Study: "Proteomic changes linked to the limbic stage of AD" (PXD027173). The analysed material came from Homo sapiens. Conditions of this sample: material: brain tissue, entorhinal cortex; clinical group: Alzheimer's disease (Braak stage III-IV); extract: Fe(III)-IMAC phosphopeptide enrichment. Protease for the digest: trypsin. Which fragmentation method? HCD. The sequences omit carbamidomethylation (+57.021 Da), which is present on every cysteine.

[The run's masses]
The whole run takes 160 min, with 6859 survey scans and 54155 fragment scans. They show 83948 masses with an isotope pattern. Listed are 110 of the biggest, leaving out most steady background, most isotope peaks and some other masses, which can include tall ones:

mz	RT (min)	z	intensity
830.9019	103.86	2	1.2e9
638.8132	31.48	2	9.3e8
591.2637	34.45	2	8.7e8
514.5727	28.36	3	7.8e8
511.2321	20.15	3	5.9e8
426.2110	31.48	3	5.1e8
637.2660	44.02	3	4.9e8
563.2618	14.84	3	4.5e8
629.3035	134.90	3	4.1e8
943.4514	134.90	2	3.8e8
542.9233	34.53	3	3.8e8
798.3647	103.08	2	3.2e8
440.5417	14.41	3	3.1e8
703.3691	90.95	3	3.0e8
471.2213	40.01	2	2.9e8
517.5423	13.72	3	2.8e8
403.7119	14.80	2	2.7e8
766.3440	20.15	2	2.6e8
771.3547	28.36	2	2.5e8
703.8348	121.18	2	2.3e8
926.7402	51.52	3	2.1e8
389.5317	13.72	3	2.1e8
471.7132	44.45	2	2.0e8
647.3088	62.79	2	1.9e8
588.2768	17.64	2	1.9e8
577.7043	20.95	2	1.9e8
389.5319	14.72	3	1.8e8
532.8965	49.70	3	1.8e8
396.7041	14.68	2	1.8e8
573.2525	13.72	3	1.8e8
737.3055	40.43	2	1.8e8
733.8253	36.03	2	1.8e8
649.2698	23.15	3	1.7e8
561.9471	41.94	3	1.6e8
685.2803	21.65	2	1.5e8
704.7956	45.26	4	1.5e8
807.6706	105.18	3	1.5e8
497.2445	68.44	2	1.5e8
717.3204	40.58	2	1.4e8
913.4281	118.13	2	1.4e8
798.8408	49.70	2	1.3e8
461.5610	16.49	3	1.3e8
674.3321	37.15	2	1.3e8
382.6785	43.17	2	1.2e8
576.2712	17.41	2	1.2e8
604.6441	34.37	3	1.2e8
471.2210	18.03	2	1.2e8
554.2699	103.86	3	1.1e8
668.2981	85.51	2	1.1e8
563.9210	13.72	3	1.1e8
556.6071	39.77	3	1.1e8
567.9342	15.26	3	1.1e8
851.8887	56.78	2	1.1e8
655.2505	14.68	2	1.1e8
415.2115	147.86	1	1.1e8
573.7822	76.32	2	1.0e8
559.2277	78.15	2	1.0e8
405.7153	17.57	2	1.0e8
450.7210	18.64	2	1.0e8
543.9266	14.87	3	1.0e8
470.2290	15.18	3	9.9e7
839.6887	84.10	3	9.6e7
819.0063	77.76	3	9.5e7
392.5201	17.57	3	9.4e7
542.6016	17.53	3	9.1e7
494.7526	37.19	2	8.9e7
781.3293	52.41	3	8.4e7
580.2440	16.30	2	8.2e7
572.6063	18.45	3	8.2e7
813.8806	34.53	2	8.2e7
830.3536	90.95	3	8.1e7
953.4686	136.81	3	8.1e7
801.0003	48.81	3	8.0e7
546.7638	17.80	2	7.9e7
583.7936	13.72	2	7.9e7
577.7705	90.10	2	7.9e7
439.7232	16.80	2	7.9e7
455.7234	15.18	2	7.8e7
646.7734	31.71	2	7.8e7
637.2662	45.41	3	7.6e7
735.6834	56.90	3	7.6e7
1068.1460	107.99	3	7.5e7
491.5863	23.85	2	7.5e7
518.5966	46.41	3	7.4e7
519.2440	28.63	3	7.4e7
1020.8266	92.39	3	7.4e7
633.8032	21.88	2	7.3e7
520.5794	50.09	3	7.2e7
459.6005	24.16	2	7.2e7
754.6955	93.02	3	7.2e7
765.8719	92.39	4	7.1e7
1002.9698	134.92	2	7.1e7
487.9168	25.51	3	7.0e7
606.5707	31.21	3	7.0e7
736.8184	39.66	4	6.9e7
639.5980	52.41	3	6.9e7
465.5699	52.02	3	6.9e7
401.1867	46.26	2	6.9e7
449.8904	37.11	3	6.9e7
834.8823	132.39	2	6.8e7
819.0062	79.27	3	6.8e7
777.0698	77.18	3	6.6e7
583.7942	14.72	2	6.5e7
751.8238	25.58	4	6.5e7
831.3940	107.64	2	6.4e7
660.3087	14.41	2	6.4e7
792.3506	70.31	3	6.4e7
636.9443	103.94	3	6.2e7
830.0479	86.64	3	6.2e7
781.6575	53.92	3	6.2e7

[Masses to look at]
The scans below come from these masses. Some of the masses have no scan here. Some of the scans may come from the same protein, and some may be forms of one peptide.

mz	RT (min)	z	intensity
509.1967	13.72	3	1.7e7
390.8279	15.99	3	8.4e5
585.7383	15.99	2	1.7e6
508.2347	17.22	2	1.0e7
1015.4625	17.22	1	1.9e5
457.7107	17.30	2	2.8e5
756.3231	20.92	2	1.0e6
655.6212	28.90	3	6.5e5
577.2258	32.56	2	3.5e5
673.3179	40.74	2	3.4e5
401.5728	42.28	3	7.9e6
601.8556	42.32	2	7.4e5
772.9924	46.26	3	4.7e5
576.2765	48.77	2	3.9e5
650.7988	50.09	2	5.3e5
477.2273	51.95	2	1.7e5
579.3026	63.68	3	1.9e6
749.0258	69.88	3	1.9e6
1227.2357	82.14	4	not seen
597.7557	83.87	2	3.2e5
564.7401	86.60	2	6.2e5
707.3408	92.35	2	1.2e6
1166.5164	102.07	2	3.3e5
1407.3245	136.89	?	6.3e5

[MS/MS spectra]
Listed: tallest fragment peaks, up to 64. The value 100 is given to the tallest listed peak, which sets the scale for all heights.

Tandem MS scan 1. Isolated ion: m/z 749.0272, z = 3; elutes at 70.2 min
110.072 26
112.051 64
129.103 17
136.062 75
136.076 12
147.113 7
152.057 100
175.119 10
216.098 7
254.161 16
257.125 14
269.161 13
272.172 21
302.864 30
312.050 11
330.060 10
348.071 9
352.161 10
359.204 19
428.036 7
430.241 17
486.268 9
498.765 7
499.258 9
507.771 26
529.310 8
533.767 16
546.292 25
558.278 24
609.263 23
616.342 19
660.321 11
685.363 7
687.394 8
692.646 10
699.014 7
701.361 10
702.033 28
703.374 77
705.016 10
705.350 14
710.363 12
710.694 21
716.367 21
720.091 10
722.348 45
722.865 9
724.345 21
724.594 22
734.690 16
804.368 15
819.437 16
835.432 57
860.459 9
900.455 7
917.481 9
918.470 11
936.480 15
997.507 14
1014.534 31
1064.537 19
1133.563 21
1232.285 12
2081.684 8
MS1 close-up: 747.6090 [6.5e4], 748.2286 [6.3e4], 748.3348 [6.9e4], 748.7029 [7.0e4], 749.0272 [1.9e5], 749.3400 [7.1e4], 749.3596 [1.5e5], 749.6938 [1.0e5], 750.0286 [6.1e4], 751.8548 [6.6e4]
Proposed peptide: VDHGAEIITQ(deam)S(ph)PGRSSVASPR (confidence 0.45); or VDHGAEIITQS(ph)PGRSSVASPR with an M+1 precursor (confidence 0.30); or VDHGAEIITQSPGRS(ph)SVASPR with an M+1 precursor (confidence 0.10)
Source protein: Microtubule-associated protein 2 (MAP2, P11137)
Peak annotations (first sequence): y1 (175.12) | y2 (272.17) | y3 (359.20) | y4 (430.24) | y5 (529.31) | y6 (616.34) | y7 (703.37) | b3 (352.16) | b6 (609.26) | b7 (722.35) | b8 (835.43) | b9 (936.48) | y2-H2O (254.16) | y7-H2O (685.36) | y10-NH3^2 (498.77) | b9-H2O (918.47) | b14-H3PO4^2 (722.87) | precursor-H3PO4^3 (716.37) | Imm-H (110.07)

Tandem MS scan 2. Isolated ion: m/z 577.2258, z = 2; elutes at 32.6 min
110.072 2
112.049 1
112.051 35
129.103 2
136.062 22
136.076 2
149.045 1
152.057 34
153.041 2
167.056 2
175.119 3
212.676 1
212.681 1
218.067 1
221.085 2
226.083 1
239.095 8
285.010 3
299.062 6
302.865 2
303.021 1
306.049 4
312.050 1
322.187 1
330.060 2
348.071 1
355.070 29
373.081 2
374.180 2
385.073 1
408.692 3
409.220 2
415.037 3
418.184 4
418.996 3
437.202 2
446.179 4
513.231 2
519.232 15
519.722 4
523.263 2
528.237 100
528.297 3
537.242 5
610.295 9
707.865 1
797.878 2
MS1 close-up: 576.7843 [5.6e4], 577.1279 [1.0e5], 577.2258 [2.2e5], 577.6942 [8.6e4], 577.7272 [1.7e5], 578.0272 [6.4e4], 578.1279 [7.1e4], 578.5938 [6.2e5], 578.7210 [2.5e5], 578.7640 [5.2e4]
Proposed peptide: (pyro)-QAGS(ph)HSNSFR (confidence 0.99)
Source protein: Receptor-type tyrosine-protein phosphatase alpha (PTPRA, P18433)
Peak annotations: y1 (175.12) | y2 (322.19) | y3 (409.22) | y4 (523.26) | y5 (610.30) | y6^2 (374.18) | y7-H3PO4^2 (408.69) | y8-H3PO4^2 (437.20) | b5-H3PO4 (446.18) | precursor-H3PO4^2 (528.24) | Imm-H (110.07)

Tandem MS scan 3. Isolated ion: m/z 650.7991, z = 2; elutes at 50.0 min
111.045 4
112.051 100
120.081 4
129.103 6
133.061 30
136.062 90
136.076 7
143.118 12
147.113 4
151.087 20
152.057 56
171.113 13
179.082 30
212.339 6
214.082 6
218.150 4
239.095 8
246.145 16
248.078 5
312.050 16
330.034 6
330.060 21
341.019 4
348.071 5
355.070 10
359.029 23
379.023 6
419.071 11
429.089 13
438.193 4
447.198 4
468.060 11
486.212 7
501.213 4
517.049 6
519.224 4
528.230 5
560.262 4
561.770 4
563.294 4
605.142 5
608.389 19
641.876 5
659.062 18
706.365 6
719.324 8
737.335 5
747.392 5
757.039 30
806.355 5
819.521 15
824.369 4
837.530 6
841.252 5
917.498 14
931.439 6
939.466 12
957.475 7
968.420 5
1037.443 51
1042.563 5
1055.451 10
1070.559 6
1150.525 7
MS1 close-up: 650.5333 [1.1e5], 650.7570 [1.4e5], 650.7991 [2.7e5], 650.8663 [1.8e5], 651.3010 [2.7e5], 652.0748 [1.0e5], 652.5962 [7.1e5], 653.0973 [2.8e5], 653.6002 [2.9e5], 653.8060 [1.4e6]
Proposed peptide: RLS(ph)NVSSSGSIN (confidence 0.65); or RLSNVS(ph)SSGSIN (confidence 0.20)
Source protein: Microtubule-associated protein 2 (MAP2, P11137)
Peak annotations (first sequence): y1 (133.06) | y2 (246.15) | b6 (737.34) | b7 (824.37) | b9 (968.42) | b10 (1055.45) | b10^2 (528.23) | b6-H2O (719.32) | b7-H2O (806.36) | b8-H2O^2 (447.20) | b10-H3PO4 (957.48) | b10-H2O (1037.44) | b10-H2O^2 (519.22) | b11-H3PO4 (1070.56) | b11-H2O (1150.53)

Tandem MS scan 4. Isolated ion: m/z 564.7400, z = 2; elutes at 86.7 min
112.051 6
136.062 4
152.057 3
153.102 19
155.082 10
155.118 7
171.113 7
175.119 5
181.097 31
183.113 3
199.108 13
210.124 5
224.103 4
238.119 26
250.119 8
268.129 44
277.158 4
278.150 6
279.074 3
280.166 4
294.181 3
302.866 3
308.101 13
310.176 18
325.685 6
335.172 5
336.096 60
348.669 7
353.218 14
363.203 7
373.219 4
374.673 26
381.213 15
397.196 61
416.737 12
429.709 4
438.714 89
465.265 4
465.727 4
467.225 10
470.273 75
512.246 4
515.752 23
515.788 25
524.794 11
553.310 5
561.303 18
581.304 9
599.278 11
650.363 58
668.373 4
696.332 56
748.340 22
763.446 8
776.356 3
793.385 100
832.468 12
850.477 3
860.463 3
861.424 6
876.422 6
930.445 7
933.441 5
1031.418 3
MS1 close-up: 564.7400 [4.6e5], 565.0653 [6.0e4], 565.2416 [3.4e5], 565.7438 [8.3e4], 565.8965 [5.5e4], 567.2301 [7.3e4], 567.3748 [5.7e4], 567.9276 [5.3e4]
Proposed peptide: PGT(ph)PPSYSSR (confidence 0.99)
Source protein: Microtubule-associated protein 2 (MAP2, P11137)
Peak annotations: y1 (175.12) | y4 (512.25) | y5 (599.28) | y6 (696.33) | y6^2 (348.67) | y7 (793.39) | y7^2 (397.20) | y9 (1031.42) | b2 (155.08) | b3 (336.10) | y7-NH3 (776.36) | y8-H3PO4 (876.42) | y8-H3PO4^2 (438.71) | y9-H3PO4 (933.44) | y9-H3PO4^2 (467.23) | b3-H3PO4 (238.12) | b4-H3PO4 (335.17) | a3 (308.10) | precursor-H3PO4^2 (515.75) | int. T(ph)P (279.07)

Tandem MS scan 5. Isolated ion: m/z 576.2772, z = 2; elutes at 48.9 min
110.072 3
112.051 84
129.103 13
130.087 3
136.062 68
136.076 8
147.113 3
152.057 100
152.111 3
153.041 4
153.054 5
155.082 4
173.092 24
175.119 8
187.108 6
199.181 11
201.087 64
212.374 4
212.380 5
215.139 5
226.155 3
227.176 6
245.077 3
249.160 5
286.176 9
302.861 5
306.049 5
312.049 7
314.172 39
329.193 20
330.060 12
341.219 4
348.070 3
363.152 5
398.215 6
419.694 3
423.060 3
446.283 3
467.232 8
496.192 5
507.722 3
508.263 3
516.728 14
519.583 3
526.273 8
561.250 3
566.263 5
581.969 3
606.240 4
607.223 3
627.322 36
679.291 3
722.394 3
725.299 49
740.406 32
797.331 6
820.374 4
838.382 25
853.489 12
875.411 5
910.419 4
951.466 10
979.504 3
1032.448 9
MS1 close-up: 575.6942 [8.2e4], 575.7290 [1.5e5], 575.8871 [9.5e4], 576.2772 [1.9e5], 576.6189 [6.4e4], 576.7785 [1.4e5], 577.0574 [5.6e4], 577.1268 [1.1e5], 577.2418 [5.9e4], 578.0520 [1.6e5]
Proposed peptide: AEIITQS(ph)PGR (confidence 0.99)
Source protein: Microtubule-associated protein 2 (MAP2, P11137)
Peak annotations: y1 (175.12) | y3 (329.19) | y4 (496.19) | y6 (725.30) | y6^2 (363.15) | y7 (838.38) | y7^2 (419.69) | y8 (951.47) | b2 (201.09) | b3 (314.17) | y4-H3PO4 (398.22) | y5-H3PO4 (526.27) | y5-H2O (606.24) | y5-NH3 (607.22) | y6-H3PO4 (627.32) | y7-H3PO4 (740.41) | y7-H2O (820.37) | y8-H3PO4 (853.49) | y8-H2O^2 (467.23) | a2 (173.09) | a3 (286.18) | int. PG (155.08) | int. II-CO (199.18) | int. IT (215.14) | int. II (227.18)

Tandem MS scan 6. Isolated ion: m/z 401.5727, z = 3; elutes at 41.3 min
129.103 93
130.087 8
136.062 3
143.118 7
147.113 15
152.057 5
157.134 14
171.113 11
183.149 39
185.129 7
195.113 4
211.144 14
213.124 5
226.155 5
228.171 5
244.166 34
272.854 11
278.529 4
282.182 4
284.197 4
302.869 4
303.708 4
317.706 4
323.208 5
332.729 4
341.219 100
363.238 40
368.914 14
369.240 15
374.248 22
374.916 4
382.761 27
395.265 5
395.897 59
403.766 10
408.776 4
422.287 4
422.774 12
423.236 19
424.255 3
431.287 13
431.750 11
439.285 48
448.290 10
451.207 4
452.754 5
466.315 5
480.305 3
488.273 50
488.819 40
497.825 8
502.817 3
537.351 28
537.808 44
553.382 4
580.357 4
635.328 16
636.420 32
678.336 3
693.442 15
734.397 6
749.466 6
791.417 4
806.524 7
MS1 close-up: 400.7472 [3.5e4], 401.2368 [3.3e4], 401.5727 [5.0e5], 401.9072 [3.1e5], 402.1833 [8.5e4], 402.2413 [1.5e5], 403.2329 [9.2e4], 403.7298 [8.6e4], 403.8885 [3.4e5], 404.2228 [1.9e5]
Proposed peptide: KVAIIRT(ph)PPK (confidence 0.99)
Source protein: Microtubule-associated protein 2 (MAP2, P11137)
Peak annotations: y1 (147.11) | y2 (244.17) | y3 (341.22) | y3^2 (171.11) | y5 (678.34) | y6 (791.42) | y7^2 (452.75) | y8^2 (488.27) | y9^2 (537.81) | b2 (228.17) | b7^2 (431.75) | y1-H2O (129.10) | y1-NH3 (130.09) | y2-H2O (226.16) | y3-H2O (323.21) | y4-H3PO4 (424.26) | y5-H3PO4 (580.36) | y6-H3PO4 (693.44) | y7-H3PO4 (806.52) | y7-H3PO4^2 (403.77) | y8-H3PO4^2 (439.29) | y9-H3PO4^2 (488.82) | b2-NH3 (211.14) | b3-NH3 (282.18) | b4-NH3 (395.27) | b6-NH3^2 (332.73) | b7-H3PO4^2 (382.76) | b7-NH3^2 (423.24) | b8-H3PO4^2 (431.29) | precursor-H3PO4^3 (368.91) | precursor-NH3^3 (395.90) | int. AI-CO (157.13) | int. AI (185.13) | int. PP (195.11) | int. VAI (284.20) | int. IRT(ph) (451.21)

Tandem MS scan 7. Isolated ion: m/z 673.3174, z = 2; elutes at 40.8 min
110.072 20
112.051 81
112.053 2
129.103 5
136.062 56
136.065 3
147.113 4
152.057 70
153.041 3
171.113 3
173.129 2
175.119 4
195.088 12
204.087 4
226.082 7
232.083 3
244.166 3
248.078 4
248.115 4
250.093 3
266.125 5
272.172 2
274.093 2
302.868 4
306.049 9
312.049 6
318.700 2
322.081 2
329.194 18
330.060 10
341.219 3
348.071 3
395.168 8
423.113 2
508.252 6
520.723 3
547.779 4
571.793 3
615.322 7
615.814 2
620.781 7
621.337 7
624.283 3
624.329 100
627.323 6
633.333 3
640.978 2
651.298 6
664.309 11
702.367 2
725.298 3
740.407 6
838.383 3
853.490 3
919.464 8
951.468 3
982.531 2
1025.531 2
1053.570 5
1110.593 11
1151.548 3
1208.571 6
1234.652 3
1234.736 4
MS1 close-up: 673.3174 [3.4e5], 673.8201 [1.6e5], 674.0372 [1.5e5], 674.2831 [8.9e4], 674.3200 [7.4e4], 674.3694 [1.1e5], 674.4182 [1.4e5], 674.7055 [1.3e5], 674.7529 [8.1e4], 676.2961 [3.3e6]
Relative to scan 5, the neutral mass is about 194.08 Da heavier. The peaks in common include that scan's y1, y3, y6, y7 and y8. Shifted by that mass: scan 5's b2 to 395.17 (b4 here), b3 to 508.25 (b5 here).
Proposed peptide: HGAEIITQS(ph)PGR (confidence 0.85); or HGAEIIT(ph)QSPGR (confidence 0.15)
Source protein: Microtubule-associated protein 2 (MAP2, P11137)
Peak annotations (first sequence): y1 (175.12) | y3 (329.19) | y6 (725.30) | y7 (838.38) | y8 (951.47) | y10 (1151.55) | y11 (1208.57) | b2 (195.09) | b3 (266.13) | b4 (395.17) | b5 (508.25) | b6 (621.34) | y6-H3PO4 (627.32) | y7-H3PO4 (740.41) | y8-H3PO4 (853.49) | y9-H3PO4 (982.53) | y10-H3PO4 (1053.57) | y11-H3PO4 (1110.59) | b3-H2O (248.12) | b9-H3PO4 (919.46) | precursor-H3PO4^2 (624.33) | precursor-H2O^2 (664.31) | int. S(ph)PG (322.08) | Imm-H (110.07)

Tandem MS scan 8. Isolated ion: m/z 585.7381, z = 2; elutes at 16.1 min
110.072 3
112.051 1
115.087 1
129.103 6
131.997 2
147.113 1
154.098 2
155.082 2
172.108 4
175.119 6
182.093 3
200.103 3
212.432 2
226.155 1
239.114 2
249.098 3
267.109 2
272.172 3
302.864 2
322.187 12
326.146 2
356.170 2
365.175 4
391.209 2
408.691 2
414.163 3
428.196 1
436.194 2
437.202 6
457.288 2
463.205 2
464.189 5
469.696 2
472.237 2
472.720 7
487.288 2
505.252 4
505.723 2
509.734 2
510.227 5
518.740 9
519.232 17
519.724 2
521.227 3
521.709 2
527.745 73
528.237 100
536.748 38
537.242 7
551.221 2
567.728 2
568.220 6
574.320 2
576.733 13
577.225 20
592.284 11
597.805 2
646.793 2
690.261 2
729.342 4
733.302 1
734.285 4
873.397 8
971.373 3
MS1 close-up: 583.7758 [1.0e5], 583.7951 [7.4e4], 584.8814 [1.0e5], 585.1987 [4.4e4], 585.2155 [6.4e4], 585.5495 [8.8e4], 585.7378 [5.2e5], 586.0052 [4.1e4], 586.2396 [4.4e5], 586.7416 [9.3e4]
Proposed peptide: QAGSHSNS(ph)FR (confidence 0.99)
Source protein: Receptor-type tyrosine-protein phosphatase alpha (PTPRA, P18433)
Peak annotations: y1 (175.12) | y2 (322.19) | y5 (690.26) | y6^2 (414.16) | y8 (971.37) | y9^2 (521.71) | b2 (200.10) | y3-H3PO4 (391.21) | y4-H3PO4 (505.25) | y5-H3PO4 (592.28) | y6-H3PO4 (729.34) | y6-H3PO4^2 (365.18) | y7-H3PO4^2 (408.69) | y8-H3PO4 (873.40) | y8-H3PO4^2 (437.20) | y9-H3PO4^2 (472.72) | b2-H2O (182.09) | b3-H2O (239.11) | b4-H2O (326.15) | b5-H2O (463.21) | b5-NH3 (464.19) | b6-NH3 (551.22) | a2 (172.11) | precursor-H3PO4^2 (536.75) | precursor-H2O^2 (576.73) | precursor-NH3^2 (577.23) | Imm-H (110.07)

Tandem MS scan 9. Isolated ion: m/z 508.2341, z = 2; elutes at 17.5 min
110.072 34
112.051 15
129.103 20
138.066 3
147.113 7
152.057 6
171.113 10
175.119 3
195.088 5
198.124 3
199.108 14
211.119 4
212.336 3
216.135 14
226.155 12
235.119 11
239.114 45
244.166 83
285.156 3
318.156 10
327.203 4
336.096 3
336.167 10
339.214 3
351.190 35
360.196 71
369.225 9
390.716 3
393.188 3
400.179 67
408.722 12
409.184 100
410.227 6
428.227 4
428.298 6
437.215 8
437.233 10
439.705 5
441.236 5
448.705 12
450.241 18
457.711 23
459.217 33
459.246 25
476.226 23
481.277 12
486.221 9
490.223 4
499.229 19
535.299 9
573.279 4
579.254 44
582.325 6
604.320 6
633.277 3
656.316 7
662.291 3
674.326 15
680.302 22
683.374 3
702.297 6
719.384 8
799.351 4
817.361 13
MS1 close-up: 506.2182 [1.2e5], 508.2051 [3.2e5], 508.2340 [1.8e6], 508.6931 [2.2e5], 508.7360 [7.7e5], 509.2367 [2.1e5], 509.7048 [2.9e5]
Proposed peptide: TPHTPGT(ph)PK (confidence 0.99)
Source protein: Microtubule-associated protein 2 (MAP2, P11137)
Peak annotations: y1 (147.11) | y2 (244.17) | y5 (579.25) | y6 (680.30) | y7 (817.36) | y7^2 (409.18) | y8^2 (457.71) | b2 (199.11) | b3 (336.17) | b4 (437.22) | y1-H2O (129.10) | y2-H2O (226.16) | y3-H3PO4 (327.20) | y5-H3PO4 (481.28) | y6-H3PO4 (582.33) | y6-H2O (662.29) | y7-H3PO4 (719.38) | y7-H2O (799.35) | y7-H3PO4^2 (360.20) | y7-H2O^2 (400.18) | y8-H3PO4^2 (408.72) | y8-H2O^2 (448.71) | b3-H2O (318.16) | b6-H2O (573.28) | b7-H3PO4 (674.33) | a2 (171.11) | precursor-H3PO4^2 (459.25) | precursor-H2O^2 (499.23) | int. HT-CO (211.12) | int. PH (235.12) | int. HT (239.11) | int. PGT(ph) (336.10) | int. HTPG (393.19) | Imm-H (110.07)

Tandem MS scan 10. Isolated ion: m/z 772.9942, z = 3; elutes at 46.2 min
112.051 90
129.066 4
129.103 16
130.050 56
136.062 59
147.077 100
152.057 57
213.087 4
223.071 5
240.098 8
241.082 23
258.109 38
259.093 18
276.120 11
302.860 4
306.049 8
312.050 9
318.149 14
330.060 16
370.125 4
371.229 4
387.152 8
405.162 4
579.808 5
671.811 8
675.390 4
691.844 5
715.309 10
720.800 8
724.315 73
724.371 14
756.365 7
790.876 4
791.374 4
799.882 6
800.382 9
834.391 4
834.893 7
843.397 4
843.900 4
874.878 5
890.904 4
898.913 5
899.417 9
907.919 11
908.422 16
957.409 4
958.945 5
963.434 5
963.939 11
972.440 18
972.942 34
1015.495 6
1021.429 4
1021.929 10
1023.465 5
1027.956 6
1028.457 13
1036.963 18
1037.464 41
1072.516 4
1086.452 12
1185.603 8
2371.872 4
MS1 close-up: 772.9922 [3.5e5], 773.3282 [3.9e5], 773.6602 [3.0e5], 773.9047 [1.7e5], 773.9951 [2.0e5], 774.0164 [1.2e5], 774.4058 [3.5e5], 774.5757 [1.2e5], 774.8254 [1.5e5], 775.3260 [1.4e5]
Proposed peptide: KLEKEEEEGIS(ph)QESSEEEQ (confidence 0.99)
Source protein: High mobility group protein HMG-I/HMG-Y (HMGA1, P17096)
Peak annotations: y1 (147.08) | y2 (276.12) | y3 (405.16) | b3 (371.23) | b8 (1015.50) | b9 (1072.52) | b10 (1185.60) | b17^2 (1021.43) | y1-H2O (129.07) | y1-NH3 (130.05) | y2-H2O (258.11) | y2-NH3 (259.09) | y3-H2O (387.15) | b12-H3PO4^2 (691.84) | b13-H3PO4^2 (756.37) | b14-H3PO4^2 (799.88) | b15-H3PO4^2 (843.40) | b16-H3PO4^2 (907.92) | b17-H3PO4^2 (972.44) | b18-H3PO4^2 (1036.96) | b14-H3PO4^2+i (800.38) | b15-H3PO4^2+i (843.90) | b16-H3PO4^2+i (908.42) | b17-H3PO4^2+i (972.94) | b18-H3PO4^2+i (1037.46)

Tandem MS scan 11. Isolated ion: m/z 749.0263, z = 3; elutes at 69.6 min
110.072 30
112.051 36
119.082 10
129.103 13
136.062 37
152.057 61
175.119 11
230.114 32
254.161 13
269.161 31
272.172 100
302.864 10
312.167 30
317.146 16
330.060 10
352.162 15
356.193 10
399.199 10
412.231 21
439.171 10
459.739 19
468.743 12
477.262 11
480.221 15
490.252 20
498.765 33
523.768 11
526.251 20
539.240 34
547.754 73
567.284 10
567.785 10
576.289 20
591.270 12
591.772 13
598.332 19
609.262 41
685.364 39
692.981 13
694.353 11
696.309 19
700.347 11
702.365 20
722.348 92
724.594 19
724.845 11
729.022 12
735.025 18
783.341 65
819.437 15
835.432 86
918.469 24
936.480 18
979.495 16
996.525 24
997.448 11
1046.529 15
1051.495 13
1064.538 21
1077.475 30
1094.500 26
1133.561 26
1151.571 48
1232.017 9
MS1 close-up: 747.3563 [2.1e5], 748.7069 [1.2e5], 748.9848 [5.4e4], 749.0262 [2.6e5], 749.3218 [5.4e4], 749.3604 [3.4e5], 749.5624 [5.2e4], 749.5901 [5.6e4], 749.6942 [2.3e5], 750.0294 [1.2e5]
Proposed peptide: VDHGAEIITQSPGRSSVAS(ph)PR with an M+1 precursor (confidence 0.90)
Source protein: Microtubule-associated protein 2 (MAP2, P11137)
Peak annotations: y1 (175.12) | y2 (272.17) | y3 (439.17) | y6 (696.31) | y7 (783.34) | b3 (352.16) | b5 (480.22) | b6 (609.26) | b7 (722.35) | b8 (835.43) | b9 (936.48) | b9^2 (468.74) | b10 (1064.54) | b11 (1151.57) | b11^2 (576.29) | y2-H2O (254.16) | y4-H3PO4 (412.23) | y5-H2O (591.27) | y6-H3PO4 (598.33) | y7-H3PO4 (685.36) | b9-H2O^2 (459.74) | b10-H2O (1046.53) | b10-H2O^2 (523.77) | b11-H2O (1133.56) | b11-H2O^2 (567.28) | a7 (694.35) | int. TQ (230.11) | int. TQS (317.15) | Imm-H (110.07) | b11-H2O^2+i (567.79)

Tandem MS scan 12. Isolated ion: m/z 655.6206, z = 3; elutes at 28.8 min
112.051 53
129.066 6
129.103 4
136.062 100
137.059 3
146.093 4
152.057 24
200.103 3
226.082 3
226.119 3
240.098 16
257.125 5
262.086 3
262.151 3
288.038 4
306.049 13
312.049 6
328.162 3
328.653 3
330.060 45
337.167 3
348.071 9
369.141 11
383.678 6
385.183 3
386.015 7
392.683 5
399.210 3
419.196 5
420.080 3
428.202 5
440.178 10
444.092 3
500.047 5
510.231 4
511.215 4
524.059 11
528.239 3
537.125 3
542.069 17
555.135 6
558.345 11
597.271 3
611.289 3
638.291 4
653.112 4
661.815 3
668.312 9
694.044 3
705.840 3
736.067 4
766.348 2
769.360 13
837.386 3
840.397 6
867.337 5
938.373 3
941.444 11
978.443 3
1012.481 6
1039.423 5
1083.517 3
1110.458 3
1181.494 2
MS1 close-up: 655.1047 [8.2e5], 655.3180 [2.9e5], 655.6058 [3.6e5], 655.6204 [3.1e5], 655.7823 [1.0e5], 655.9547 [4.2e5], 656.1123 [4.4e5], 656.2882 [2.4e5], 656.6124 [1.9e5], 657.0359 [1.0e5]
Proposed peptide: QQEAAQQAATATAS(ph)EHSR (confidence 0.98)
Source protein: Sodium channel protein type 1 subunit alpha (SCN1A, P35498)
Peak annotations: y2 (262.15) | y3 (399.21) | y7 (867.34) | y8 (938.37) | y9 (1039.42) | y10 (1110.46) | y11 (1181.49) | b2 (257.13) | b5 (528.24) | y5-H3PO4 (597.27) | y6-H3PO4 (668.31) | y7-H3PO4 (769.36) | y7-H3PO4^2 (385.18) | y8-H3PO4 (840.40) | y9-H3PO4 (941.44) | y10-H3PO4 (1012.48) | y11-H3PO4 (1083.52) | y14-H3PO4^2 (705.84) | b2-NH3 (240.10) | b3-NH3 (369.14) | b4-NH3 (440.18) | b5-H2O (510.23) | b5-NH3 (511.22) | b6-H2O (638.29) | b7-H2O (766.35) | b8-H2O (837.39) | int. AQQ (328.16)

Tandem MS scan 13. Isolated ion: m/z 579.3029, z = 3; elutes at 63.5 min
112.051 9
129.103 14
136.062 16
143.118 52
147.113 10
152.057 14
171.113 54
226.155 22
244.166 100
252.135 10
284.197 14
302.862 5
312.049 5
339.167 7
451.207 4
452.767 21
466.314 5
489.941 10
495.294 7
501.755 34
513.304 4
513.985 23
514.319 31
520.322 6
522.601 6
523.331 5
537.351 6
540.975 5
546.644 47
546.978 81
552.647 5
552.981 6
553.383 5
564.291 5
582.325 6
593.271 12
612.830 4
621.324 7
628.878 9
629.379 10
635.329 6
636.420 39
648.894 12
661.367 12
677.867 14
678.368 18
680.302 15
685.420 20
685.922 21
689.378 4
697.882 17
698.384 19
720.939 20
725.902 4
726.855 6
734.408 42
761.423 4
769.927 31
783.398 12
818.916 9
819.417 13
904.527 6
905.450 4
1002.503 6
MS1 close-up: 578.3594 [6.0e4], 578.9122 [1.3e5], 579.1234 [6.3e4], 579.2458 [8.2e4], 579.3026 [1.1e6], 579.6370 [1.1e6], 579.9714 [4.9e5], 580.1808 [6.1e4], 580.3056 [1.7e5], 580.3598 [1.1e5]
Proposed peptide: VAIIRT(ph)PPKSPAT(ph)PK (confidence 0.95)
Source protein: Microtubule-associated protein 2 (MAP2, P11137)
Peak annotations: y1 (147.11) | y2 (244.17) | y5 (593.27) | y6 (680.30) | y8 (905.45) | y9 (1002.50) | y9^2 (501.76) | y12^2 (726.86) | y13^2 (783.40) | y13^3 (522.60) | y14^2 (818.92) | b2 (171.11) | b3 (284.20) | b5 (553.38) | y1-H2O (129.10) | y2-H2O (226.16) | y5-H3PO4 (495.29) | y6-H3PO4 (582.33) | y9-H3PO4 (904.53) | y9-H3PO4^2 (452.77) | y11-H3PO4^2 (621.32) | y12-H3PO4^2 (677.87) | y14-H3PO4^2 (769.93) | b6-H3PO4 (636.42) | b10-H3PO4^2 (523.33) | b13-H3PO4^2 (697.88) | a2 (143.12) | precursor-H3PO4^3 (546.64) | int. IRT(ph) (451.21) | int. IIRT(ph) (564.29) | precursor-H3PO4^3+i (546.98) | y12-H3PO4^2+i (678.37) | b13-H3PO4^2+i (698.38) | y14^2+i (819.42)

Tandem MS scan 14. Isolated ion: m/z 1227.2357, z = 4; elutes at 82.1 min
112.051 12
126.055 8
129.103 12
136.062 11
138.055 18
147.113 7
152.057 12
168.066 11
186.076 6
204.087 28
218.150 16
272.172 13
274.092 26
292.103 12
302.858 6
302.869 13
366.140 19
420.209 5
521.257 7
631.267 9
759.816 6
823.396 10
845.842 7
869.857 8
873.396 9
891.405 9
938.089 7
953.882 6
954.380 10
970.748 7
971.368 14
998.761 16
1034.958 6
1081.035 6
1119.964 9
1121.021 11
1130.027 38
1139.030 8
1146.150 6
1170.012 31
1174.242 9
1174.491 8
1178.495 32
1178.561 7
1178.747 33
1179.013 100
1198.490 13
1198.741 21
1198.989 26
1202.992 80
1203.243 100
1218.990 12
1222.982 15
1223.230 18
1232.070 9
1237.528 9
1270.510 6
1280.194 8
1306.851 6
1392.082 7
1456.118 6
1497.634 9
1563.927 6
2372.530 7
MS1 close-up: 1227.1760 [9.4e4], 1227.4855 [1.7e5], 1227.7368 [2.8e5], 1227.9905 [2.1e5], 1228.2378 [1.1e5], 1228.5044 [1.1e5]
Proposed peptide: unidentified

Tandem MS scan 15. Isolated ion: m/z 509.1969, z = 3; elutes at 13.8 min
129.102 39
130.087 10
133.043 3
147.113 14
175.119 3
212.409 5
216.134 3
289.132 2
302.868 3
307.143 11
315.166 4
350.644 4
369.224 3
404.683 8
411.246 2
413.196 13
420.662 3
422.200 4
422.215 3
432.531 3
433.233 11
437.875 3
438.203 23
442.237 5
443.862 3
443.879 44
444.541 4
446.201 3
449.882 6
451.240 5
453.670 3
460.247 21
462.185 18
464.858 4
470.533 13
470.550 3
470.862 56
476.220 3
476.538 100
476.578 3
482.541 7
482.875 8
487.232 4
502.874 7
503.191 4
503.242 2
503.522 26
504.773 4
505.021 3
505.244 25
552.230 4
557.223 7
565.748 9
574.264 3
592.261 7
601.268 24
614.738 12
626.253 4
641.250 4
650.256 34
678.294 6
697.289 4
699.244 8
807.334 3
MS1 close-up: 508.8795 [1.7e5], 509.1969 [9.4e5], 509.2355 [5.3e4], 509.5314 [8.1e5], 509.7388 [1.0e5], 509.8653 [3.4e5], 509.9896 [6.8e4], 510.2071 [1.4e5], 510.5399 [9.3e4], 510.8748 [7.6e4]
Proposed peptide: KADSRS(ph)ES(ph)PTCK (confidence 0.55); or KADS(ph)RSES(ph)PTCK (confidence 0.35)
Source protein: FXYD domain-containing ion transport regulator 7 (FXYD7, P58549)
Peak annotations (first sequence): y1 (147.11) | y2 (307.14) | y4 (505.24) | y11^2 (699.24) | b3 (315.17) | y1-H2O (129.10) | y1-NH3 (130.09) | y2-H2O (289.13) | y4-H2O (487.23) | y5-H3PO4 (574.26) | y9-H3PO4^2 (557.22) | y10-H3PO4^2 (614.74) | y11-H3PO4^2 (650.26) | b8-H3PO4^2 (462.19) | b11-H3PO4^2 (641.25) | precursor-H3PO4^3 (476.54) | precursor-H2O^3 (503.19) | precursor-NH3^3 (503.52) | Imm-C(cam) (133.04)

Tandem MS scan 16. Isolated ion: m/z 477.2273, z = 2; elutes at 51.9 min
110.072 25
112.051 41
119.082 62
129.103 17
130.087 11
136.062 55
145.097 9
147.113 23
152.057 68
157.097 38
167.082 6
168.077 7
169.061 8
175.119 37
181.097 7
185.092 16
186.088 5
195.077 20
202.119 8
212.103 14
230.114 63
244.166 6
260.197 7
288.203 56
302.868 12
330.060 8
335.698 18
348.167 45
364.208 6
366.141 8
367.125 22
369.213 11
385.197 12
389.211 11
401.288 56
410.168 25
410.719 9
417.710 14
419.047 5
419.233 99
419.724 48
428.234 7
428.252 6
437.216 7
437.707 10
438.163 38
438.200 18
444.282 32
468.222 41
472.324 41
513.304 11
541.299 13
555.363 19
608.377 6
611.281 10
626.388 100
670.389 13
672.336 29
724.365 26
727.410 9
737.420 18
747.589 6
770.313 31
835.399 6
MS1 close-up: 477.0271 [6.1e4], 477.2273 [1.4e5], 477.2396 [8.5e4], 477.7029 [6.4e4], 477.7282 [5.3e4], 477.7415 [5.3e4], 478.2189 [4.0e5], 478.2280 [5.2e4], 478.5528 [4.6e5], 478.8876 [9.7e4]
Proposed peptide: QGDT(ph)AILR (confidence 0.99)
Source protein: Limbic system-associated membrane protein (LSAMP, Q13449)
Peak annotations: y1 (175.12) | y2 (288.20) | y3 (401.29) | y4 (472.32) | b2 (186.09) | y5-H3PO4 (555.36) | y6-H3PO4 (670.39) | y6-H3PO4^2 (335.70) | y7-H3PO4 (727.41) | y7-H3PO4^2 (364.21) | b2-H2O (168.08) | b2-NH3 (169.06) | precursor-H3PO4^2 (428.23) | precursor-H2O^2 (468.22) | int. T(ph)AI (366.14)

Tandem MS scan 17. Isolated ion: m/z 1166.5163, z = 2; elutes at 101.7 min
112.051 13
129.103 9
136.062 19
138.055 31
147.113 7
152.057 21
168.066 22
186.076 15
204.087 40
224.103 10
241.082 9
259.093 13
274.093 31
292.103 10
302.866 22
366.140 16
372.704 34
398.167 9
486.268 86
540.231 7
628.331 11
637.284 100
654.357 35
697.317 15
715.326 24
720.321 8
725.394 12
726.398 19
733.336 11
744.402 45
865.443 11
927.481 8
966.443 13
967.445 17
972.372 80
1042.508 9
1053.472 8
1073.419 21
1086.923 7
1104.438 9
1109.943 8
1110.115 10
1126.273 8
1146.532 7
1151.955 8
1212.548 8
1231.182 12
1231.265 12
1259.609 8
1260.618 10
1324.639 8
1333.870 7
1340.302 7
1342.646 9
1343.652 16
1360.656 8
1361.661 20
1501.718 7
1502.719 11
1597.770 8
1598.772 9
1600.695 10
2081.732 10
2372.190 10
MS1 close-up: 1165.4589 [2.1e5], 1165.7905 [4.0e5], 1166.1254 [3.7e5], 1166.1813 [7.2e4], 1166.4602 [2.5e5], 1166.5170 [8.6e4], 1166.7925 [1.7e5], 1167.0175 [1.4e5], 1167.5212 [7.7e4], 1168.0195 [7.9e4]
Proposed peptide: SGTSTPTTPGSTAITPGT(ph)PPSYSS (confidence 0.90)
Source protein: Microtubule-associated protein 2 (MAP2, P11137)
Peak annotations: y5 (540.23) | y6 (637.28) | y9 (972.37) | y10 (1073.42) | b8 (733.34) | b13 (1146.53) | b14 (1259.61) | b15 (1360.66) | y7-H3PO4 (720.32) | y13-H3PO4 (1260.62) | y16-H3PO4 (1501.72) | b8-H2O (715.33) | b15-H2O (1342.65) | b18-H3PO4 (1597.77) | y16-H3PO4+i (1502.72) | b18-H3PO4+i (1598.77)

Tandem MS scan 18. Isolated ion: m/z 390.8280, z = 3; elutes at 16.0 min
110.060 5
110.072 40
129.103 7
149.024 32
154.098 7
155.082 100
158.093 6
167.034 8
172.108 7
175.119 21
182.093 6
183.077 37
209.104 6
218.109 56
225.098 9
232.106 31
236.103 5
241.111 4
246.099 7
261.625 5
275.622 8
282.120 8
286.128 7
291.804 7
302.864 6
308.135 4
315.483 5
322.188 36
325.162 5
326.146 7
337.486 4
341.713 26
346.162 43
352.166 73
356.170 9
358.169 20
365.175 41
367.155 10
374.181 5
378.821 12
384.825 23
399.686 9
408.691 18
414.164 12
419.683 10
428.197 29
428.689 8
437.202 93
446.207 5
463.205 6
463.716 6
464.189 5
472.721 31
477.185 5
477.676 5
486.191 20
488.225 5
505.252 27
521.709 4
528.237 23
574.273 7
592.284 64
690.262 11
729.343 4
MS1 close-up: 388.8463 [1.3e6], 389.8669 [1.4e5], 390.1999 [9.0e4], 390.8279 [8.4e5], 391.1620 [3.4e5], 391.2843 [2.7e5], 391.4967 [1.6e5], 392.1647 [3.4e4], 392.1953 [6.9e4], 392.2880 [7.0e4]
Same neutral mass as scan 8, in a different charge state and at about the same time. The peaks in common include that scan's y1, y2, y5, y6^2 and y9^2.
Proposed peptide: QAGSHSNS(ph)FR (confidence 0.95)
Source protein: Receptor-type tyrosine-protein phosphatase alpha (PTPRA, P18433)
Peak annotations: y1 (175.12) | y2 (322.19) | y5 (690.26) | y6^2 (414.16) | y8^2 (486.19) | y9^2 (521.71) | b5^2 (241.11) | y1-NH3 (158.09) | y4-H3PO4 (505.25) | y5-H3PO4 (592.28) | y6-H3PO4 (729.34) | y6-H3PO4^2 (365.18) | y7-H3PO4^2 (408.69) | y8-H3PO4^2 (437.20) | y8-H2O^2 (477.19) | y8-NH3^2 (477.68) | y9-H3PO4^2 (472.72) | b2-H2O (182.09) | b2-NH3 (183.08) | b4-H2O (326.15) | b5-H2O (463.21) | b5-NH3 (464.19) | b5-H2O^2 (232.11) | b6-H2O^2 (275.62) | a2 (172.11) | precursor-H3PO4^3 (358.17) | precursor-H2O^3 (384.83) | int. SH (225.10) | int. GSH (282.12) | Imm-H (110.07)

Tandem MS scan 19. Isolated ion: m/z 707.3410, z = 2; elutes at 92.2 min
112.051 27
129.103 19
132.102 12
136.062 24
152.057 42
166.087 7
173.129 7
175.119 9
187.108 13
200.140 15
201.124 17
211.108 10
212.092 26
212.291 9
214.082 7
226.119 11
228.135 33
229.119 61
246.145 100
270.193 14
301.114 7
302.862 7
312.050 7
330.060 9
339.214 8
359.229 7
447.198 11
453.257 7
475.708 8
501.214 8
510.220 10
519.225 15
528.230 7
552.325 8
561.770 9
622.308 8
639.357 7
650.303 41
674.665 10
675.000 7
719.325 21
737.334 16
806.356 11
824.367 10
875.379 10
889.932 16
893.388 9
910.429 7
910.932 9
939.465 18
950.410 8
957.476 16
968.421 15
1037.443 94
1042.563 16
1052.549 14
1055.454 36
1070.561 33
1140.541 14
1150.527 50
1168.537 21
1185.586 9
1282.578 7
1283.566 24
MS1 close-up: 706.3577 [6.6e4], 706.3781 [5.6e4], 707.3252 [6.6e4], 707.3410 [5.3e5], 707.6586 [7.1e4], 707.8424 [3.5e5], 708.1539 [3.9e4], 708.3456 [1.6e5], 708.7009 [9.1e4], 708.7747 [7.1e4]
Proposed peptide: RLS(ph)NVSSSGSINL (confidence 0.99)
Source protein: Microtubule-associated protein 2 (MAP2, P11137)
Peak annotations: y1 (132.10) | y2 (246.15) | y3 (359.23) | b2 (270.19) | b5 (650.30) | b6 (737.33) | b7 (824.37) | b9 (968.42) | b10 (1055.45) | b10^2 (528.23) | b11 (1168.54) | b12 (1282.58) | y2-H2O (228.14) | y2-NH3 (229.12) | b3-H3PO4 (339.21) | b4-H3PO4 (453.26) | b5-H3PO4 (552.33) | b6-H3PO4 (639.36) | b6-H2O (719.33) | b7-H2O (806.36) | b8-H2O (893.39) | b8-H2O^2 (447.20) | b9-H2O (950.41) | b9-H2O^2 (475.71) | b10-H3PO4 (957.48) | b10-H2O (1037.44) | b10-H2O^2 (519.23) | b11-H3PO4 (1070.56) | b11-H2O (1150.53) | a5 (622.31) | a11 (1140.54) | int. SI-CO (173.13) | int. VS (187.11) | int. SI (201.12)

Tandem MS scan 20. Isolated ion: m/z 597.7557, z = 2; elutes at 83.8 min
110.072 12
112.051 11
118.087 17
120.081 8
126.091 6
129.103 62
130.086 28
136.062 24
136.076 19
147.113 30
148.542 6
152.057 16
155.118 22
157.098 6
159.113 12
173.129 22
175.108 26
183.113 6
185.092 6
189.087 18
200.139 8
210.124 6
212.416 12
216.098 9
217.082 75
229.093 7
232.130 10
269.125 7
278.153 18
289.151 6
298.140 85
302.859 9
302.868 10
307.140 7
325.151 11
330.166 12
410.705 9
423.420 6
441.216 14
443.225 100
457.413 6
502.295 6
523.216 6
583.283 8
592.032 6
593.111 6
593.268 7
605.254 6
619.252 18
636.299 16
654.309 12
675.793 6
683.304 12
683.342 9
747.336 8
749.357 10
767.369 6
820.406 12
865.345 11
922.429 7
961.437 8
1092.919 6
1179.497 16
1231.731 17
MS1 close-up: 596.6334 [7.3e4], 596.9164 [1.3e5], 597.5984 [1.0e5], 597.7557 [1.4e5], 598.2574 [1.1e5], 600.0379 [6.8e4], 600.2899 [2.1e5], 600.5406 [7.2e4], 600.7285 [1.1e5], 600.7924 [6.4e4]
Proposed peptide: SELPSS(ph)APGGGGV (confidence 0.65); or SELPS(ph)SAPGGGGV (confidence 0.35)
Source protein: FXYD domain-containing ion transport regulator 7 (FXYD7, P58549)
Peak annotations (first sequence): y1 (118.09) | y2 (175.11) | y3 (232.13) | y4 (289.15) | y6 (443.23) | y10 (865.35) | b2 (217.08) | b3 (330.17) | y2-H2O (157.10) | y10-H3PO4 (767.37) | b7-H3PO4 (654.31) | b11-H3PO4 (922.43) | a2 (189.09) | int. GGGG (229.09) | int. PGGG (269.13)

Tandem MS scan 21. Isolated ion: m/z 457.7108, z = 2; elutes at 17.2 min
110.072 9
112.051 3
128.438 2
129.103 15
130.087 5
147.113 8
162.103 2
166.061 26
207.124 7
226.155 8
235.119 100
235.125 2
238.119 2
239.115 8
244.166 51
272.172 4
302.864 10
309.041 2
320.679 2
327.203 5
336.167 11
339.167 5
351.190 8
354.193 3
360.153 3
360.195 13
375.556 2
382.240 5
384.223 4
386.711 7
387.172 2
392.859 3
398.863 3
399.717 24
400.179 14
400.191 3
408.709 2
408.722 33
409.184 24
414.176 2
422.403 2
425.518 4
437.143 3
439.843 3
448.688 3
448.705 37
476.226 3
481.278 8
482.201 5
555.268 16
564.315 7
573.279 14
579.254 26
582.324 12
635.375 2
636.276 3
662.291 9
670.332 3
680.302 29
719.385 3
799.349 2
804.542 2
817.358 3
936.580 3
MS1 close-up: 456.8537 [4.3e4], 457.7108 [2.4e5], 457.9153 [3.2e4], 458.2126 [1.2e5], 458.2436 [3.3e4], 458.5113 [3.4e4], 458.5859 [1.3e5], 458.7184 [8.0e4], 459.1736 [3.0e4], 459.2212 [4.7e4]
Against scan 9, this peptide measures about 101.05 Da lighter. Recurring here: scan 9's y1, y2, y5, y6, y7 and y7^2. Moved by the same mass: scan 9's b3 to 235.12 (b2 here), b4 to 336.17 (b3 here).
Proposed peptide: PHTPGT(ph)PK (confidence 0.99)
Source protein: Microtubule-associated protein 2 (MAP2, P11137)
Peak annotations: y1 (147.11) | y2 (244.17) | y4 (482.20) | y5 (579.25) | y6 (680.30) | y7 (817.36) | y7^2 (409.18) | b2 (235.12) | b3 (336.17) | y1-H2O (129.10) | y1-NH3 (130.09) | y2-H2O (226.16) | y3-H3PO4 (327.20) | y4-H3PO4 (384.22) | y5-H3PO4 (481.28) | y6-H3PO4 (582.32) | y6-H2O (662.29) | y7-H3PO4 (719.39) | y7-H2O (799.35) | y7-H3PO4^2 (360.20) | y7-H2O^2 (400.18) | b6-H3PO4 (573.28) | b7-H3PO4 (670.33) | a2 (207.12) | precursor-H3PO4^2 (408.72) | precursor-H2O^2 (448.71) | int. HT (239.12) | int. TPGT(ph) (437.14) | Imm-H (110.07)

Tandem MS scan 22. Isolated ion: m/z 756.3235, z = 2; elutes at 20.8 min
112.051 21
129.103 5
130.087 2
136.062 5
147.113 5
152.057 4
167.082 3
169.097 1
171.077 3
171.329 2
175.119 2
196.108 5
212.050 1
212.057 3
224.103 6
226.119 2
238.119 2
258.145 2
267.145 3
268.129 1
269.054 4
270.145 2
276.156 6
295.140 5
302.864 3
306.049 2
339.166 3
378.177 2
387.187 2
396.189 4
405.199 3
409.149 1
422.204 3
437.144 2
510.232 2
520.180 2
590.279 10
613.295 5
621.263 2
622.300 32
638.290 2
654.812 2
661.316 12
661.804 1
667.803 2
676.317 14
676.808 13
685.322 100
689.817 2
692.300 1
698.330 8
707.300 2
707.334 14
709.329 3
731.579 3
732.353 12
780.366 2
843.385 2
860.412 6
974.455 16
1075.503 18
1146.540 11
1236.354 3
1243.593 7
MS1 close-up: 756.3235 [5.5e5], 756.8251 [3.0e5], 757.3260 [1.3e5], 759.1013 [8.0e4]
Proposed peptide: TS(ph)PATNQAAGQEEK (confidence 0.90); or T(ph)SPATNQAAGQEEK (confidence 0.05)
Source protein: Purkinje cell protein 4-like protein 1 (PCP4L1, A6NKN8)
Peak annotations (first sequence): y1 (147.11) | y2 (276.16) | y3 (405.20) | y5 (590.28) | y6 (661.32) | y7 (732.35) | y8 (860.41) | y9 (974.46) | y10 (1075.50) | y11 (1146.54) | y12 (1243.59) | y12^2 (622.30) | b2 (269.05) | b4 (437.14) | y1-H2O (129.10) | y1-NH3 (130.09) | y2-H2O (258.15) | y3-H2O (387.19) | y8-NH3 (843.39) | y12-H2O^2 (613.30) | b2-H3PO4 (171.08) | b3-H3PO4 (268.13) | b4-H3PO4 (339.17) | b5-H2O (520.18) | a4 (409.15) | precursor-H3PO4^2 (707.33) | int. PA (169.10) | int. PAT (270.15)

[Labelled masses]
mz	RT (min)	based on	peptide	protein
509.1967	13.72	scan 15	KADSRS(ph)ES(ph)PTCK (site uncertain)	FXYD7
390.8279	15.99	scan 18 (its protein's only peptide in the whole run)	QAGSHSNS(ph)FR	PTPRA (rests on one peptide)
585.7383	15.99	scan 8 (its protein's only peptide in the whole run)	QAGSHSNS(ph)FR	PTPRA (rests on one peptide)
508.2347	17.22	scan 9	TPHTPGT(ph)PK	MAP2
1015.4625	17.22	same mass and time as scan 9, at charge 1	TPHTPGT(ph)PK	MAP2
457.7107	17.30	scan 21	PHTPGT(ph)PK	MAP2
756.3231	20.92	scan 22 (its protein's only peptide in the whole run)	TS(ph)PATNQAAGQEEK (site uncertain)	PCP4L1 (rests on one peptide)
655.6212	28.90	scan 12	QQEAAQQAATATAS(ph)EHSR	SCN1A
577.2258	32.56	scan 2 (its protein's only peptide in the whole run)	(pyro)-QAGS(ph)HSNSFR	PTPRA (rests on one peptide)
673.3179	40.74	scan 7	HGAEIITQS(ph)PGR (site uncertain)	MAP2
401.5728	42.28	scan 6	KVAIIRT(ph)PPK	MAP2
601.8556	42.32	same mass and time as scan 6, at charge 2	KVAIIRT(ph)PPK	MAP2
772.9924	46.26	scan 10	KLEKEEEEGIS(ph)QESSEEEQ	HMGA1
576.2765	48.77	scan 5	AEIITQS(ph)PGR	MAP2
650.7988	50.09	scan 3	RLS(ph)NVSSSGSIN (site uncertain)	MAP2
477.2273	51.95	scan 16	QGDT(ph)AILR	LSAMP
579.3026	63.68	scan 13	VAIIRT(ph)PPKSPAT(ph)PK	MAP2
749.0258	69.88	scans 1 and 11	VDHGAEIITQSPGRSSVAS(ph)PR with an M+1 precursor	MAP2
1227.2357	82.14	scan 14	unlabelled	-
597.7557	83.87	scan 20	SELPSS(ph)APGGGGV (site uncertain)	FXYD7
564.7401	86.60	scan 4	PGT(ph)PPSYSSR	MAP2
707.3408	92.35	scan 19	RLS(ph)NVSSSGSINL	MAP2
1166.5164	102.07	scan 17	SGTSTPTTPGSTAITPGT(ph)PPSYSS	MAP2
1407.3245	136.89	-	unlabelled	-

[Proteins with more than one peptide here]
- Scans 1, 3, 4, 5, 6, 7, 9, 11, 13, 17, 19 and 21: 11 peptides of Microtubule-associated protein 2 (MAP2, P11137). These scans cover residues 1588-1612, 1625-1633, 1643-1658 and 1772-1805 of its 1827 residues.
- Scans 15 and 20: 2 peptides of FXYD domain-containing ion transport regulator 7 (FXYD7, P58549). These scans cover residues 53-64 and 68-80 of its 80 residues.